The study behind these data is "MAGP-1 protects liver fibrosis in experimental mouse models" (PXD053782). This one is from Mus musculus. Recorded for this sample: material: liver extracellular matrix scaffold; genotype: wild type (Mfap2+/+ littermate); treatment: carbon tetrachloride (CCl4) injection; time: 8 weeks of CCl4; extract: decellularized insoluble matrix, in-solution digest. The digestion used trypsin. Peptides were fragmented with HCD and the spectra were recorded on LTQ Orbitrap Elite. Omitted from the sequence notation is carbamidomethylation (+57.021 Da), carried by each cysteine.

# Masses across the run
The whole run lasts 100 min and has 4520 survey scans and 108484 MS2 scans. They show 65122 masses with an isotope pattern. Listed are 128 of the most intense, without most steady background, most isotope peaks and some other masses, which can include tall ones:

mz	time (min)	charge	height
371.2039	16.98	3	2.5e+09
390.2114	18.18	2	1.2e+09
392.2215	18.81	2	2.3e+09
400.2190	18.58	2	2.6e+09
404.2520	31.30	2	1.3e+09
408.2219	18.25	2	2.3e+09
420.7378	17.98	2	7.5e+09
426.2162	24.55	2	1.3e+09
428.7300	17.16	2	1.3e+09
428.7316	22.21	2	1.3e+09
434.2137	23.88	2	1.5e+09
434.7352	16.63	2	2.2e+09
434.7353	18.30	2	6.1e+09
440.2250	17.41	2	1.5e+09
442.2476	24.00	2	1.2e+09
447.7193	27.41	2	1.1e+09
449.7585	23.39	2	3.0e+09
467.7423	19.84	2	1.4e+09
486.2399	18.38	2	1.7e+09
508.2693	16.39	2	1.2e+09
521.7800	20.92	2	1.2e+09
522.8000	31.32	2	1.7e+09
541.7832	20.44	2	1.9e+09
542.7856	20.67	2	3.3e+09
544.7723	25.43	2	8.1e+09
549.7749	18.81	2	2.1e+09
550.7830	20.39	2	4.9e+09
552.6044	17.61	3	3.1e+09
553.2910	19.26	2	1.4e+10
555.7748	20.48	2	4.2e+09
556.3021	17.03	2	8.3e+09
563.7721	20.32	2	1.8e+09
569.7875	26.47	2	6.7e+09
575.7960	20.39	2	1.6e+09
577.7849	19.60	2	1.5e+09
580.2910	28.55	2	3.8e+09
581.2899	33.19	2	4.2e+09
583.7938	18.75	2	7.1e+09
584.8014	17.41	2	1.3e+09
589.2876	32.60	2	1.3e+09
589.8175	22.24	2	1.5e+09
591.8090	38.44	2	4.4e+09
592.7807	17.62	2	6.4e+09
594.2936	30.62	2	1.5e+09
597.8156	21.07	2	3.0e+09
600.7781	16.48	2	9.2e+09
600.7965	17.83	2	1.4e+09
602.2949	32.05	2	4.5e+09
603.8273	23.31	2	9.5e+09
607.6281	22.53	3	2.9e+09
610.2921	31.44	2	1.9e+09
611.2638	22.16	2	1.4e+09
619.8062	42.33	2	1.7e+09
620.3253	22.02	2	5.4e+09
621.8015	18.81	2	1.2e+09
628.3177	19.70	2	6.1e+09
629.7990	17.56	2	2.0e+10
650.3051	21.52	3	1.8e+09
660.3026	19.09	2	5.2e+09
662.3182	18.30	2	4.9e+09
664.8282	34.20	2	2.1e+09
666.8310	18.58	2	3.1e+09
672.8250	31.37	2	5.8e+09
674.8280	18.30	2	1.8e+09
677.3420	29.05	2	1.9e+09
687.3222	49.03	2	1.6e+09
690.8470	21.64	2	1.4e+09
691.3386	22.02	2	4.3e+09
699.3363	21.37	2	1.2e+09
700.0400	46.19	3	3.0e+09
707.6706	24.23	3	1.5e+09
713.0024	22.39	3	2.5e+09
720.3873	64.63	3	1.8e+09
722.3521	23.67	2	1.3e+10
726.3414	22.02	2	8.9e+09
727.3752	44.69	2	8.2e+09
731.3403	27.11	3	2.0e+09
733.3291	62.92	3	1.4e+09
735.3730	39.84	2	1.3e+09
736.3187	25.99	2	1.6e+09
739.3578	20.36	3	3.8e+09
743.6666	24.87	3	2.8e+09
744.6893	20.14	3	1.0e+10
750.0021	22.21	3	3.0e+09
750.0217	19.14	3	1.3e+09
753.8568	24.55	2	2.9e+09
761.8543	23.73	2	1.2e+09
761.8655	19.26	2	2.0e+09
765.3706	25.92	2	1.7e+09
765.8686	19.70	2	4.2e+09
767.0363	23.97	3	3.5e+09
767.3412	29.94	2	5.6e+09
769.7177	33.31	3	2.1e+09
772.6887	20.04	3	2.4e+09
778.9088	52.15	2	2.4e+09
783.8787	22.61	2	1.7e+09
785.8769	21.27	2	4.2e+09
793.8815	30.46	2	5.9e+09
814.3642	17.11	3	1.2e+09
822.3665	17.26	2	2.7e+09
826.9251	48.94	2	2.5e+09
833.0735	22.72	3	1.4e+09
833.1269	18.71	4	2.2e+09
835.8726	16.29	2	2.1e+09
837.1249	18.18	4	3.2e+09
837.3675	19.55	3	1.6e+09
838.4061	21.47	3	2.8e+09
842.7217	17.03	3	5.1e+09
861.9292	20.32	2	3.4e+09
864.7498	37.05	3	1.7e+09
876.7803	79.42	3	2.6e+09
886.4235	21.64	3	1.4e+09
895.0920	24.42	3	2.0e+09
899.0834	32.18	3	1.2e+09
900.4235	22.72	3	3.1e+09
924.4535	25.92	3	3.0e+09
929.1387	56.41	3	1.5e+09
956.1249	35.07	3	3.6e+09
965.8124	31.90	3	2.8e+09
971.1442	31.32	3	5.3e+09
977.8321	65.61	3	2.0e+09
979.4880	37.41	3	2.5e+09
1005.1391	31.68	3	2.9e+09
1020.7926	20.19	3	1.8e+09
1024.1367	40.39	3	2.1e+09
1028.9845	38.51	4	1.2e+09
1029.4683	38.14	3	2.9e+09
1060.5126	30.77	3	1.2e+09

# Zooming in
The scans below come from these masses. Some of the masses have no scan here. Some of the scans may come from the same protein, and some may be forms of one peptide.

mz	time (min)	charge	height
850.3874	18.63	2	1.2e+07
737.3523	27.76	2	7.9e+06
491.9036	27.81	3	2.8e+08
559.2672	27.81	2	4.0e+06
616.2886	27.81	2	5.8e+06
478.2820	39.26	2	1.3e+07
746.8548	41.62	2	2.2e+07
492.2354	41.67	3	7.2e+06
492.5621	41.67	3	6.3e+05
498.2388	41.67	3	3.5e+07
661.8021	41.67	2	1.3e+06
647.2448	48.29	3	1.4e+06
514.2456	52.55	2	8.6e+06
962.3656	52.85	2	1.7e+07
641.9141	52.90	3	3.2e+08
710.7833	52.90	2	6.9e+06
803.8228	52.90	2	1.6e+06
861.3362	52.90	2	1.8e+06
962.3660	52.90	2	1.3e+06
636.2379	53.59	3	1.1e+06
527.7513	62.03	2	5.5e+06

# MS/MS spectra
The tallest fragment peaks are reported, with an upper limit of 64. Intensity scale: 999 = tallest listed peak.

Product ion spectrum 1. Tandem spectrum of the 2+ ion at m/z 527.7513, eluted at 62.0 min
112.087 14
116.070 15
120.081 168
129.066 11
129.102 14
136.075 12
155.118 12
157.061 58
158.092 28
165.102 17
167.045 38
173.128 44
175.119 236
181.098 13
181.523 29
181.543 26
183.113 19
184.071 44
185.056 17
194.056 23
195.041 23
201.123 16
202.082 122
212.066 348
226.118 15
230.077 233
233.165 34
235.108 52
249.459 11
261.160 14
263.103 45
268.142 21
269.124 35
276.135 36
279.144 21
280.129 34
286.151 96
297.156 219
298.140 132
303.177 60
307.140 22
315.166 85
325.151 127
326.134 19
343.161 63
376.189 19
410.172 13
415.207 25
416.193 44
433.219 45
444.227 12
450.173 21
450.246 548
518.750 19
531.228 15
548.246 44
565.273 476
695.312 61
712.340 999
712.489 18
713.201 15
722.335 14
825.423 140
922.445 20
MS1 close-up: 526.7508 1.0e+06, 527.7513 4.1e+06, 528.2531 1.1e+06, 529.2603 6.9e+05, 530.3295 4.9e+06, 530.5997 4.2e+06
Match: (+27.99)-NSLFDFQR [favoured, 70%] / NS(+27.99)LFDFQR [outside chance, 20%]
Annotated peaks under the best match:
immonium R-NH3: 112.087
immonium F: 120.081
y1-NH3: 158.092
int SL-CO: 173.128
y1: 175.119
int SL-H2O: 183.113
int SL: 201.123
a2: 202.082
b2-H2O: 212.066
b2: 230.077
int LF-CO: 233.165
int FD-CO: 235.108
int LF: 261.160
int FD: 263.103
int FQ: 276.135
y2-NH3: 286.151
y2: 303.177
a3: 315.166
b3-H2O: 325.151
b3-NH3: 326.134
b3: 343.161
int LFD: 376.189
int FDF: 410.172
y3-NH3: 433.219
y3: 450.246
parent-H2O++: 518.750
y4-NH3: 548.246
y4: 565.273
y5-NH3: 695.312
y5: 712.340
y6: 825.423

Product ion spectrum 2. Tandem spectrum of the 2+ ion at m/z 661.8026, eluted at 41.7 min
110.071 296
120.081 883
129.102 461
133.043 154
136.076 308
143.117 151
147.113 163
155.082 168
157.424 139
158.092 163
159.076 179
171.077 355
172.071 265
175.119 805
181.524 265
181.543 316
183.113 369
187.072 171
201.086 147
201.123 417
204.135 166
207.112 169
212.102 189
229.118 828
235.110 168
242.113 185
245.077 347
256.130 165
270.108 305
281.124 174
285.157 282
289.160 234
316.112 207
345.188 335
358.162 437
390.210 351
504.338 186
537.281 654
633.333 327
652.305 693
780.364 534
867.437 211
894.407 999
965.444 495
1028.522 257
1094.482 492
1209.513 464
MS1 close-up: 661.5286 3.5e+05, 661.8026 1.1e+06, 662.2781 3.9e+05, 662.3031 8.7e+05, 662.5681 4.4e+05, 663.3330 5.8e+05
Match: IDEANQDFTNR [secure, 99%]
Annotated peaks:
immonium F: 120.081
y1-NH3: 158.092
y1: 175.119
int EA: 201.086
a2: 201.123
b2: 229.118
int DE: 245.077
y2: 289.160
int DEA: 316.112
b3: 358.162
y3: 390.210
y4: 537.281
y5: 652.305
y6: 780.364
y7: 894.407
y8: 965.444
y9: 1094.482
y10: 1209.513

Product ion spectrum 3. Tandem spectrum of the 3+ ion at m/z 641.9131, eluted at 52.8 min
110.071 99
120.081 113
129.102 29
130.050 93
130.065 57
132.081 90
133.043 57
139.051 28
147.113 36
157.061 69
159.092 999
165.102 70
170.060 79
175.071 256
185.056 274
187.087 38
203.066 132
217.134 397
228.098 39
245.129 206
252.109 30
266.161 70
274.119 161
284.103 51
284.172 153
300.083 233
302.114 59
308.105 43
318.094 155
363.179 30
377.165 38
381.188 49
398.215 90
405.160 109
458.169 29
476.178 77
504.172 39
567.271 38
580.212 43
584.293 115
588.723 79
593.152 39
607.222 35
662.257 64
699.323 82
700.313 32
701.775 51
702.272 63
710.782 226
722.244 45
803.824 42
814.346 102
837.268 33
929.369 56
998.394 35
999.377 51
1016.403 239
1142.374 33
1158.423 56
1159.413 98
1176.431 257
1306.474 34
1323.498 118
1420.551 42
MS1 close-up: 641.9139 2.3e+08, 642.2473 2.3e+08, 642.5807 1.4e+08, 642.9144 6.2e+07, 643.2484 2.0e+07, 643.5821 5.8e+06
Match: DSDWPFCSDDDWNHK [secure, 99%]
Annotated peaks:
immonium H: 110.071
immonium F: 120.081
y1-H2O: 129.102
immonium C(cam): 133.043
y1: 147.113
immonium W: 159.092
a2: 175.071
b2-H2O: 185.056
b2: 203.066
int PF-CO: 217.134
int PF: 245.129
int NH: 252.109
y2-H2O: 266.161
int DW-CO: 274.119
y2: 284.172
b3-H2O: 300.083
int DW: 302.114
int FC: 308.105
b3: 318.094
y3-NH3: 381.188
y3: 398.215
int PFC: 405.160
a4: 476.178
b4: 504.172
y4-NH3: 567.271
y9-NH3++: 580.212
y4: 584.293
y9++: 588.723
int PFCSD: 607.222
y10++: 662.257
y5: 699.323
y11-H2O++: 701.775
y11-NH3++: 702.272
y11++: 710.782
int PFCSDD: 722.244
y12++: 803.824
y6: 814.346
y7: 929.369
y8-H2O: 998.394
y8-NH3: 999.377
y8: 1016.403
y9-H2O: 1158.423
y9-NH3: 1159.413
y9: 1176.431
y10-NH3: 1306.474
y10: 1323.498
y11: 1420.551

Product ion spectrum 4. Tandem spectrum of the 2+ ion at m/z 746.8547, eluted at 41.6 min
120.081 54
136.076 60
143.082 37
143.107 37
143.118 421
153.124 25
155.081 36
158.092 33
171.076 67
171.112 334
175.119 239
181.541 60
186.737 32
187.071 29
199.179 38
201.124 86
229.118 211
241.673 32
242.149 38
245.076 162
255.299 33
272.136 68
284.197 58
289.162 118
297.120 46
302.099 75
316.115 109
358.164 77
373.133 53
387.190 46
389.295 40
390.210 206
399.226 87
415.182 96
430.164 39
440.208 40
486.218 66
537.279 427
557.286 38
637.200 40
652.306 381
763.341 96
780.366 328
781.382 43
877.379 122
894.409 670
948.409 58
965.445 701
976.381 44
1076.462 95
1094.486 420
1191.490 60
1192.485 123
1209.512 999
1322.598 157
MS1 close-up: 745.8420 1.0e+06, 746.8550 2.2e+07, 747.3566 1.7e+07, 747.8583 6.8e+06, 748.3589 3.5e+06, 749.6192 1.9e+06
Compared with scan 2, the neutral mass is about 170.10 Da heavier. The peaks in common include that scan's y3, y4, y5, y6, y7, y8, y9 and y10. Moved by the same mass: that scan's b2 to 399.226 (b4 here).
Match: GLIDEANQDFTNR [secure, 99%]
Annotated peaks:
immonium F: 120.081
a2: 143.118
y1-NH3: 158.092
b2: 171.112
y1: 175.119
int ID-CO: 201.124
int ID: 229.118
int DE: 245.076
y2-NH3: 272.136
b3: 284.197
y2: 289.162
int DEA: 316.115
int IDE: 358.164
y3: 390.210
b4: 399.226
y4: 537.279
y5: 652.306
y6-NH3: 763.341
y6: 780.366
y7-NH3: 877.379
y7: 894.409
y8-NH3: 948.409
y8: 965.445
y9: 1094.486
y10-NH3: 1192.485
y10: 1209.512
y11: 1322.598

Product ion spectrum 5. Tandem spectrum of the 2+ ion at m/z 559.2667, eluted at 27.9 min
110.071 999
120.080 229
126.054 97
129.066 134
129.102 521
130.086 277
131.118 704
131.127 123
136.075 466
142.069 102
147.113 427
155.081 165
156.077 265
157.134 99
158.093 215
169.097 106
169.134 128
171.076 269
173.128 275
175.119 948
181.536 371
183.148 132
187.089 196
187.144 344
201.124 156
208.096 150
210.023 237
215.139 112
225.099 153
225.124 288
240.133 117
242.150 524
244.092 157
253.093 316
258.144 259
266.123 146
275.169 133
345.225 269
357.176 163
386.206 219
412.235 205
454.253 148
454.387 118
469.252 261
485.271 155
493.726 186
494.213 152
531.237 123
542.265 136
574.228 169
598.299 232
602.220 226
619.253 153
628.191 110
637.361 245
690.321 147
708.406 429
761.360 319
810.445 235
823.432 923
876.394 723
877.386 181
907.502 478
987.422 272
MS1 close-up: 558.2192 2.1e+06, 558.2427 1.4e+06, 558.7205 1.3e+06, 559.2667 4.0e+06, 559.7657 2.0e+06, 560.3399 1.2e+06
Match: LQDYEGHQK [secure, 99%]
Annotated peaks:
immonium H: 110.071
y1-H2O: 129.102
y1-NH3: 130.086
immonium Y: 136.075
y1: 147.113
b2-NH3: 225.124
b2: 242.150
y2-NH3: 258.144
y2: 275.169
b3: 357.176
y3: 412.235
y4: 469.252
y8-H2O++: 493.726
y8-NH3++: 494.213
y5: 598.299
y6: 761.360
y7: 876.394
y8-NH3: 987.422

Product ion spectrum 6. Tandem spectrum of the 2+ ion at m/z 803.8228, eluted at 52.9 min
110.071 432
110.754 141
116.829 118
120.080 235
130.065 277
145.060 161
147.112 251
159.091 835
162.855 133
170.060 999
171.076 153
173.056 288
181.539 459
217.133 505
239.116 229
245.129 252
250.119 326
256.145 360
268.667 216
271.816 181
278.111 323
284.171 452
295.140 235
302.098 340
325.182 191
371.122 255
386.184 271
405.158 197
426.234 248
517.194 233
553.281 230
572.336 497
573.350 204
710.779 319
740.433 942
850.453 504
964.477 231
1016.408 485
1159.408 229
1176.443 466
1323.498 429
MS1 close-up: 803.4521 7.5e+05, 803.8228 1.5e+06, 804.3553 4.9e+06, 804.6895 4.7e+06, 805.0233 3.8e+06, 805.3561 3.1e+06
Compared with scan 3, this peptide measures about 317.09 Da lighter. The two peak together, so the shorter may have broken off the longer in the ion source. Shared peaks include scan 3's y1, y2, y8, y9 and y11++.
Match: WPFCSDDDWNHK [favoured, 80%]
Annotated peaks:
immonium H: 110.071
immonium F: 120.080
y1: 147.112
immonium W: 159.091
a2: 256.145
y2: 284.171
int PFC: 405.158
y11++: 710.779
y8: 1016.408
y9-NH3: 1159.408
y9: 1176.443
b10: 1323.498

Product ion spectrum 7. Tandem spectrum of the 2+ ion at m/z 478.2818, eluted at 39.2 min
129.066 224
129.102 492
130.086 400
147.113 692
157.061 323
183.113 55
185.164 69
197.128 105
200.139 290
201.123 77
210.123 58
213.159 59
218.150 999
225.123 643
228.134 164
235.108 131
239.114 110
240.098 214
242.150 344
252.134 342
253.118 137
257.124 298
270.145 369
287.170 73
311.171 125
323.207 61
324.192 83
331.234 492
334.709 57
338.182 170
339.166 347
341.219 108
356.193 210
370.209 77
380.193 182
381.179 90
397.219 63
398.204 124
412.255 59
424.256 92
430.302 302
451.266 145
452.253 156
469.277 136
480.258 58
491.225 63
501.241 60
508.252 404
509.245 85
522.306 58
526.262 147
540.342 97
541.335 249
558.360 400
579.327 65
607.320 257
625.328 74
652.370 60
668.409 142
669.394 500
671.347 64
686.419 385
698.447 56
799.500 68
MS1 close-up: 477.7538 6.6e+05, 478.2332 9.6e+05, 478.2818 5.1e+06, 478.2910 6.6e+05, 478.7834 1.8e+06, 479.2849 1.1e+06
Match: (+27.99)-QLQQVIAK [probable, 90%]
Annotated peaks:
a1: 129.066
y1-H2O: 129.102
y1-NH3: 130.086
y1: 147.113
b1: 157.061
int VI-CO: 185.164
y2-H2O: 200.139
y2-NH3: 201.123
int VI: 213.159
y2: 218.150
int QV: 228.134
a2: 242.150
b2-H2O: 252.134
b2-NH3: 253.118
int QQ: 257.124
b2: 270.145
y3: 331.234
int QVI: 341.219
int QQV: 356.193
a3: 370.209
b3-H2O: 380.193
b3-NH3: 381.179
b3: 398.204
int QVIA: 412.255
y4: 430.302
parent-H2O++: 469.277
b4-H2O: 508.252
b4: 526.262
y5-NH3: 541.335
y5: 558.360
b5-H2O: 607.320
b5: 625.328
y6-NH3: 669.394
y6: 686.419
y7: 799.500

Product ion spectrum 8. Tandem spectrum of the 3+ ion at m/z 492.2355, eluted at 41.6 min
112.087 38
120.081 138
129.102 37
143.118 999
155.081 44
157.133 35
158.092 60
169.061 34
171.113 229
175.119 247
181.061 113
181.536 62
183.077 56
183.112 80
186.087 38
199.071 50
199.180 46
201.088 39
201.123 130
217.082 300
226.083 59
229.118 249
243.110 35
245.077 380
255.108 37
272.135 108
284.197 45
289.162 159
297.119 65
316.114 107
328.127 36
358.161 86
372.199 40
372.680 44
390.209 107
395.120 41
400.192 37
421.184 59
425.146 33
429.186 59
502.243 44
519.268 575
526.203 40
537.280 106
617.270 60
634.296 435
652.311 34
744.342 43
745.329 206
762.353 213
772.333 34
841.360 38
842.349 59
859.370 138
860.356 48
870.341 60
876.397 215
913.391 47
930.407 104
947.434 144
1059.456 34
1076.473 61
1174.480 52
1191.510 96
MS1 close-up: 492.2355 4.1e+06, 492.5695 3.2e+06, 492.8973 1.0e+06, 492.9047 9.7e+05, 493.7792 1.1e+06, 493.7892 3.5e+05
Match: unidentified

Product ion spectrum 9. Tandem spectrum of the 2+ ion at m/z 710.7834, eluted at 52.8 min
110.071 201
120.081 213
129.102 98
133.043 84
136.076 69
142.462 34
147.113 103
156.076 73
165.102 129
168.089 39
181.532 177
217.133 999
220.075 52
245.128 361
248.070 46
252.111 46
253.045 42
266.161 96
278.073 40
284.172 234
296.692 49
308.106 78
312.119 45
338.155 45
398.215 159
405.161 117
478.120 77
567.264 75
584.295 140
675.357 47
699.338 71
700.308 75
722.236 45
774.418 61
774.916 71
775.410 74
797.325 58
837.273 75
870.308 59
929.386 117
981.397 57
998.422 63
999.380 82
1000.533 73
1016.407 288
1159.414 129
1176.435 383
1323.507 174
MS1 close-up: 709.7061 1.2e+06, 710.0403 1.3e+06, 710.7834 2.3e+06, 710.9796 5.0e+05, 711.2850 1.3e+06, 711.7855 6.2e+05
Against scan 3, the neutral mass is about 503.17 Da lighter. The two peak together, so the shorter may have broken off the longer in the ion source. Recurring here: scan 3's y1, y2, y3, y4, y8, y9 and y10.
Match: PFCSDDDWNHK [secure, 99%]
Annotated peaks:
immonium H: 110.071
immonium F: 120.081
y1-H2O: 129.102
immonium C(cam): 133.043
y1: 147.113
a2: 217.133
int CS-CO: 220.075
b2: 245.128
int CS: 248.070
int NH: 252.111
y2-H2O: 266.161
y2: 284.172
int FC: 308.106
y3: 398.215
b3: 405.161
int CSDD: 478.120
y4-NH3: 567.264
y4: 584.295
y6-NH3: 797.325
b7: 837.273
y8-NH3: 999.380
y8: 1016.407
y9-NH3: 1159.414
y9: 1176.435
y10: 1323.507

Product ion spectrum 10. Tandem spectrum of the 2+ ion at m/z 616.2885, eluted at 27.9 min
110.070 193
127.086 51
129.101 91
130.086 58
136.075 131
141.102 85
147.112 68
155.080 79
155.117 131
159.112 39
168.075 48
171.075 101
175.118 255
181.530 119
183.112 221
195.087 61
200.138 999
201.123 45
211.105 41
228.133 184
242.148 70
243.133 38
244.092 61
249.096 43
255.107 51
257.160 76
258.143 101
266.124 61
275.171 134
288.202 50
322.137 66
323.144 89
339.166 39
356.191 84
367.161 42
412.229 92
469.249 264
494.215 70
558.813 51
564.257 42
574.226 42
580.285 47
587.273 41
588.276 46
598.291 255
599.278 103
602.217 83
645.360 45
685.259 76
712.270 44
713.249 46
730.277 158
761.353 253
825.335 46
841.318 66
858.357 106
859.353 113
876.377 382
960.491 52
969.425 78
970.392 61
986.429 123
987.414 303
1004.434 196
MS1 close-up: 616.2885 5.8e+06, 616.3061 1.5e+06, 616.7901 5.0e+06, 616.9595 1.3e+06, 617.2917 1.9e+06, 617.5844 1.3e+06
Compared with scan 5, the neutral mass is about 114.04 Da heavier. The two peak together, so the shorter may have broken off the longer in the ion source. The peaks in common include scan 5's y1, y2, y3, y4, y5, y6 and y7. Shifted by that mass: that scan's b2 to 356.191 (b3 here).
Match: NLQDYEGHQK [secure, 99%]
Annotated peaks:
immonium H: 110.070
y1-H2O: 129.101
y1-NH3: 130.086
immonium Y: 136.075
y1: 147.112
int GH: 195.087
a2: 200.138
b2-NH3: 211.105
b2: 228.133
int LQ: 242.148
int QD: 244.092
y2-H2O: 257.160
y2-NH3: 258.143
int HQ: 266.124
y2: 275.171
int GHQ: 323.144
b3-NH3: 339.166
b3: 356.191
y3: 412.229
y4: 469.249
y5-H2O: 580.285
y5: 598.291
y6: 761.353
y7-NH3: 859.353
y7: 876.377
y8-H2O: 986.429
y8-NH3: 987.414
y8: 1004.434

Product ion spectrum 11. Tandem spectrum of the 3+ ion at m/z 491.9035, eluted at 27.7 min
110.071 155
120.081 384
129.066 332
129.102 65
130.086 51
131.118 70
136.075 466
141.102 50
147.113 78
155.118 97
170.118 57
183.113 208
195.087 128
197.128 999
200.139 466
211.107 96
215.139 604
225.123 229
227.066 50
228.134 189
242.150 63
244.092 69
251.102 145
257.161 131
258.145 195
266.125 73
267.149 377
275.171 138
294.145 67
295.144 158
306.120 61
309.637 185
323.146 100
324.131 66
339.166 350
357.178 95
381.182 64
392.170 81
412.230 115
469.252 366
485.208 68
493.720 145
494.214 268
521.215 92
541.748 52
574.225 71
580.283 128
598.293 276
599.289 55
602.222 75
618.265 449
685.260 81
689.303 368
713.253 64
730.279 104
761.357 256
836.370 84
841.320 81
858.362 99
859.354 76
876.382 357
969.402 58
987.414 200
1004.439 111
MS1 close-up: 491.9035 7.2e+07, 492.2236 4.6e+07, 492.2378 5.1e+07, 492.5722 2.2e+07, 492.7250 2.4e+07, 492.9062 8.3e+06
Against scan 10, the neutral mass is about 242.13 Da heavier. The two peak together, so the shorter may have broken off the longer in the ion source. The peaks in common include that scan's y1, y2, y3, y4, y5, y6, y7 and y8.
Match: EINLQDYEGHQK [secure, 99%]
Annotated peaks:
immonium H: 110.071
y1-H2O: 129.102
y1-NH3: 130.086
immonium Y: 136.075
y1: 147.113
int GH: 195.087
int IN-CO: 200.139
a2: 215.139
b2-H2O: 225.123
int IN: 228.134
int LQ: 242.150
int QD: 244.092
y2-H2O: 257.161
y2-NH3: 258.145
int HQ: 266.125
y2: 275.171
int EGH-H2O: 306.120
int GHQ: 323.146
int EGH: 324.131
b3-H2O: 339.166
b3: 357.178
y6++: 381.182
y3: 412.230
y4: 469.252
y8-H2O++: 493.720
y8-NH3++: 494.214
y5-H2O: 580.283
y5: 598.293
y6: 761.357
y7-NH3: 859.354
y7: 876.382
y8-NH3: 987.414
y8: 1004.439
Another precursor seems to contribute: FFAPECGR [z=2] - b2 295.144, y3 392.170, y4 521.215, y5 618.265, y6 689.303, y7 836.370

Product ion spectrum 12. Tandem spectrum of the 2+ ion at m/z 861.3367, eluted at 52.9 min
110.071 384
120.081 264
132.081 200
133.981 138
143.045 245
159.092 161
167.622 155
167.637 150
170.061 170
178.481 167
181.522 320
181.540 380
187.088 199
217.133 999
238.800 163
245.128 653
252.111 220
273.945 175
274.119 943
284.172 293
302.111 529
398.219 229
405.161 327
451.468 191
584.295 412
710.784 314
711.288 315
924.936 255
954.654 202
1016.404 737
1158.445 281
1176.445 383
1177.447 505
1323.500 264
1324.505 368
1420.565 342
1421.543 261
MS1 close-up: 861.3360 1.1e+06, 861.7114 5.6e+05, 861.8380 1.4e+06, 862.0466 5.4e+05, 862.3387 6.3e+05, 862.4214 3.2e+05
Against scan 3, this peptide measures about 202.06 Da lighter. The two peak together, so the shorter may have broken off the longer in the ion source. The peaks in common include that scan's y2, y3, y4, y8, y9, y10, y11 and y11++. Moved by the same mass: scan 3's b4 to 302.111 (b2 here).
Match: DWPFCSDDDWNHK [secure, 99%]
Annotated peaks:
immonium H: 110.071
immonium F: 120.081
immonium W: 159.092
int PF-CO: 217.133
int PF: 245.128
int NH: 252.111
a2: 274.119
y2: 284.172
b2: 302.111
y3: 398.219
int PFC: 405.161
y4: 584.295
y11++: 710.784
y11++ 13C: 711.288
y8: 1016.404
y9-H2O: 1158.445
y9: 1176.445
y9 13C: 1177.447
y10: 1323.500
y10 13C: 1324.505
y11: 1420.565

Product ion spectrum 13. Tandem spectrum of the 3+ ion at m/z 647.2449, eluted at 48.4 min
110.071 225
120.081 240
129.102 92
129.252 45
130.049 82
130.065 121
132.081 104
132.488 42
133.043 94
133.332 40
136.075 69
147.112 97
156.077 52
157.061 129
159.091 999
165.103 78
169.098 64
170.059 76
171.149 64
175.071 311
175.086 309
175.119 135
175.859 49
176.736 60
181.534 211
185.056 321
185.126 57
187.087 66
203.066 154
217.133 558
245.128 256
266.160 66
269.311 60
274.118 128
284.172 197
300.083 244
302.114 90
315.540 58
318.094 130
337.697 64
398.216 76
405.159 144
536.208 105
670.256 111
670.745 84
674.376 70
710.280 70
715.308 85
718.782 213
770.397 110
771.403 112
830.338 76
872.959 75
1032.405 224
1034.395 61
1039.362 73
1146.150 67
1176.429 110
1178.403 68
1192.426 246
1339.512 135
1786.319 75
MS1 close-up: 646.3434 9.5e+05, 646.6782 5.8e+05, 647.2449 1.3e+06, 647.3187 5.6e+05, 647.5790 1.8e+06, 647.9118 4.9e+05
Against scan 3, the neutral mass is about 16.00 Da heavier. The peaks in common include scan 3's b2, b3, y1, y2 and y3. Moved by the same mass, divided by the ion's charge: that scan's y6 to 830.338, y8 to 1032.405, y9 to 1192.426, y10 to 1339.512, y10++ to 670.256.
Match: DSDWPFCSDDDW(+15.99)NHK [favoured, 75%]
Annotated peaks:
immonium H: 110.071
immonium F: 120.081
y1-H2O: 129.102
immonium C(cam): 133.043
y1: 147.112
immonium W: 159.091
a2: 175.071
b2-H2O: 185.056
b2: 203.066
int PF-CO: 217.133
int PF: 245.128
y2-H2O: 266.160
int DW-CO: 274.118
y2: 284.172
b3-H2O: 300.083
int DW: 302.114
b3: 318.094
y3: 398.216
int PFC: 405.159
y10++: 670.256
y11++: 718.782
y6: 830.338
y8: 1032.405
y9: 1192.426
y10: 1339.512

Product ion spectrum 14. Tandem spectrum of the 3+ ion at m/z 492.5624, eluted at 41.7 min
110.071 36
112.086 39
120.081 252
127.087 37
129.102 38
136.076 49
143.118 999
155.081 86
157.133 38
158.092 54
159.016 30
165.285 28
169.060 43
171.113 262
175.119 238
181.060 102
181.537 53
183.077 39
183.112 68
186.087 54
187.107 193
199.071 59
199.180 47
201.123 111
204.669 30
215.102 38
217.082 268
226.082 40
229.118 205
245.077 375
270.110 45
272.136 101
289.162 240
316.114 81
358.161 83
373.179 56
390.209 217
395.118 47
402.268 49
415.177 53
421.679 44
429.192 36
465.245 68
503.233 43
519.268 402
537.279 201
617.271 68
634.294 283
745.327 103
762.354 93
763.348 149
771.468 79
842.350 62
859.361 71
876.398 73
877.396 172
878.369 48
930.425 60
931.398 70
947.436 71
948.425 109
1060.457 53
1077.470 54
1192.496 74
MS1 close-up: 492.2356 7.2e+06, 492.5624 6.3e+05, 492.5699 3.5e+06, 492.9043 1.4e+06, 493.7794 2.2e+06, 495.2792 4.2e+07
Match: GLIDEANQ(-17.03)DFTNR [uncertain, 40%] / GLIDEAN(-17.03)QDFTNR [outside chance, 30%]
Annotated peaks under the best match:
immonium R-NH3: 112.086
immonium F: 120.081
a2: 143.118
y1-NH3: 158.092
b2: 171.113
y1: 175.119
int AN: 186.087
int ID-CO: 201.123
int DE-CO: 217.082
int NQ(-17.03): 226.082
int ID: 229.118
int DE: 245.077
y2-NH3: 272.136
y2: 289.162
int DEA: 316.114
int IDE: 358.161
y3-NH3: 373.179
y3: 390.209
y4-H2O: 519.268
y4: 537.279
y5-H2O: 634.294
y6-H2O: 745.327
y6: 763.348
y7-H2O: 859.361
y7: 877.396
y8-H2O: 930.425
y8-NH3: 931.398
y8: 948.425
y9-NH3: 1060.457
y9: 1077.470
y10: 1192.496

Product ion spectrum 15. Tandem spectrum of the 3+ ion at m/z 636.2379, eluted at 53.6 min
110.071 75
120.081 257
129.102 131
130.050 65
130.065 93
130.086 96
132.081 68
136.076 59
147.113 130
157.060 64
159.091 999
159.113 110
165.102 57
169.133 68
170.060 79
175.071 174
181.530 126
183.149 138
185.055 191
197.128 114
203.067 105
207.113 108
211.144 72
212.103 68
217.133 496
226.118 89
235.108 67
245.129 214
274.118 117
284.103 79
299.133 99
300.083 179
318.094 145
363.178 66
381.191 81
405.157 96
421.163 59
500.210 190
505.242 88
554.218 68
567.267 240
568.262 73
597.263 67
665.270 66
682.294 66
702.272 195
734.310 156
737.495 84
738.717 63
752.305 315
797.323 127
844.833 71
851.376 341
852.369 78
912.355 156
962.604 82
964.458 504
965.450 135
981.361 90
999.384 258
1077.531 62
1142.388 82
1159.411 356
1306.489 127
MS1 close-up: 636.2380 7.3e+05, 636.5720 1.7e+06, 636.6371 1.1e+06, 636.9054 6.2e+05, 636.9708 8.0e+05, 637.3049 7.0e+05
Against scan 3, the neutral mass is about 17.03 Da lighter. The peaks in common include that scan's b2, b3 and y1. Moved by the same mass: that scan's y3 to 381.191, y4 to 567.267, y5 to 682.294, y6 to 797.323, y7 to 912.355.
Match: DSDWPFCSDDDWN(-17.03)HK [favoured, 75%]
Annotated peaks:
immonium H: 110.071
immonium F: 120.081
y1-H2O: 129.102
y1-NH3: 130.086
y1: 147.113
immonium W: 159.091
a2: 175.071
b2-H2O: 185.055
b2: 203.067
int PF-CO: 217.133
int PF: 245.129
int WN(-17.03): 284.103
b3-H2O: 300.083
b3: 318.094
y3-H2O: 363.178
y3: 381.191
int PFC: 405.157
int WN(-17.03)H: 421.163
y4: 567.267
y5-NH3: 665.270
y5: 682.294
y11++: 702.272
y6: 797.323
y7: 912.355
y8: 999.384
y9-NH3: 1142.388
y9: 1159.411
y10: 1306.489

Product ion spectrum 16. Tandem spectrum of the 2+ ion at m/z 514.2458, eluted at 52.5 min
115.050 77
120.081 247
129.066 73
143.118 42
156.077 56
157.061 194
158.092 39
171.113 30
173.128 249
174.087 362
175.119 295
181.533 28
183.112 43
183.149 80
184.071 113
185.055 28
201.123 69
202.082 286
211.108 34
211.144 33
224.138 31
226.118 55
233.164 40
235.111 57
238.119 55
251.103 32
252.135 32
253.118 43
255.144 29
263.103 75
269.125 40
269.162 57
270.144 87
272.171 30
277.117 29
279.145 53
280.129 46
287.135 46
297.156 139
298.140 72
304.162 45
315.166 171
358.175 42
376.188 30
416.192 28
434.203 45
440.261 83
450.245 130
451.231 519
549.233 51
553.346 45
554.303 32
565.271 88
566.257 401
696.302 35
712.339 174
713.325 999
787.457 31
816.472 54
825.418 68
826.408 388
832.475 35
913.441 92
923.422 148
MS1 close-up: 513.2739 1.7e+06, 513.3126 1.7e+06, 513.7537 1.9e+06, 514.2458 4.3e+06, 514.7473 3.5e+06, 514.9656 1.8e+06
Match: NSLFDFQ(+0.98)R [secure, 99%]
Annotated peaks:
immonium F: 120.081
y1-NH3: 158.092
int SL-CO: 173.128
a2: 174.087
y1: 175.119
int SL-H2O: 183.112
b2-H2O: 184.071
b2-NH3: 185.055
int SL: 201.123
b2: 202.082
int FD: 263.103
int FQ(+0.98): 277.117
y2-NH3: 287.135
b3-H2O: 297.156
b3-NH3: 298.140
y2: 304.162
b3: 315.166
int LFD: 376.188
y3-NH3: 434.203
y3: 451.231
y4-NH3: 549.233
y4: 566.257
y5-NH3: 696.302
y5: 713.325
y6: 826.408
y7: 913.441

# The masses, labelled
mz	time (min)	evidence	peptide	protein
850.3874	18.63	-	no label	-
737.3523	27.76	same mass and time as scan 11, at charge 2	EINLQDYEGHQK	Fga
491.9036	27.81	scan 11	EINLQDYEGHQK	Fga
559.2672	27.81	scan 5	LQDYEGHQK	Fga
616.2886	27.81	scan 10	NLQDYEGHQK	Fga
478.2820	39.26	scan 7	(+27.99)-QLQQVIAK	Fga
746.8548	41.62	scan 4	GLIDEANQDFTNR	Fga
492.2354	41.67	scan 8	no label	-
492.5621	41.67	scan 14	GLIDEANQ(-17.03)DFTNR (only a guess)	Fga, if the peptide is right
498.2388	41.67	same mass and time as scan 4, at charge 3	GLIDEANQDFTNR	Fga
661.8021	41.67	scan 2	IDEANQDFTNR	Fga
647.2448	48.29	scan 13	DSDWPFCSDDDW(+15.99)NHK (uncertain)	Fga, if the peptide is right
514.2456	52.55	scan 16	NSLFDFQ(+0.98)R	Fga
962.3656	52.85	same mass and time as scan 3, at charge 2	DSDWPFCSDDDWNHK	Fga
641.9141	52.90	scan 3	DSDWPFCSDDDWNHK	Fga
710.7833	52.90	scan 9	PFCSDDDWNHK	Fga
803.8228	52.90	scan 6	WPFCSDDDWNHK (uncertain)	Fga, if the peptide is right
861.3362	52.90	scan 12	DWPFCSDDDWNHK	Fga
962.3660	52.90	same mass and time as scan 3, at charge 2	DSDWPFCSDDDWNHK	Fga
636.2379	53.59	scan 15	DSDWPFCSDDDWN(-17.03)HK (uncertain)	Fga, if the peptide is right
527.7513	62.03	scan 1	(+27.99)-NSLFDFQR (site uncertain)	Fga

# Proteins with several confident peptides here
- Scans 1, 2, 3, 4, 5, 7, 9, 10, 11, 12 and 16: 10 peptides of Fibrinogen alpha chain (Fga, E9PV24). These scans cover residues 50-64, 73-85, 91-98 and 192-211 of its 789 residues. Scans 6, 13, 14 and 15 may belong here too.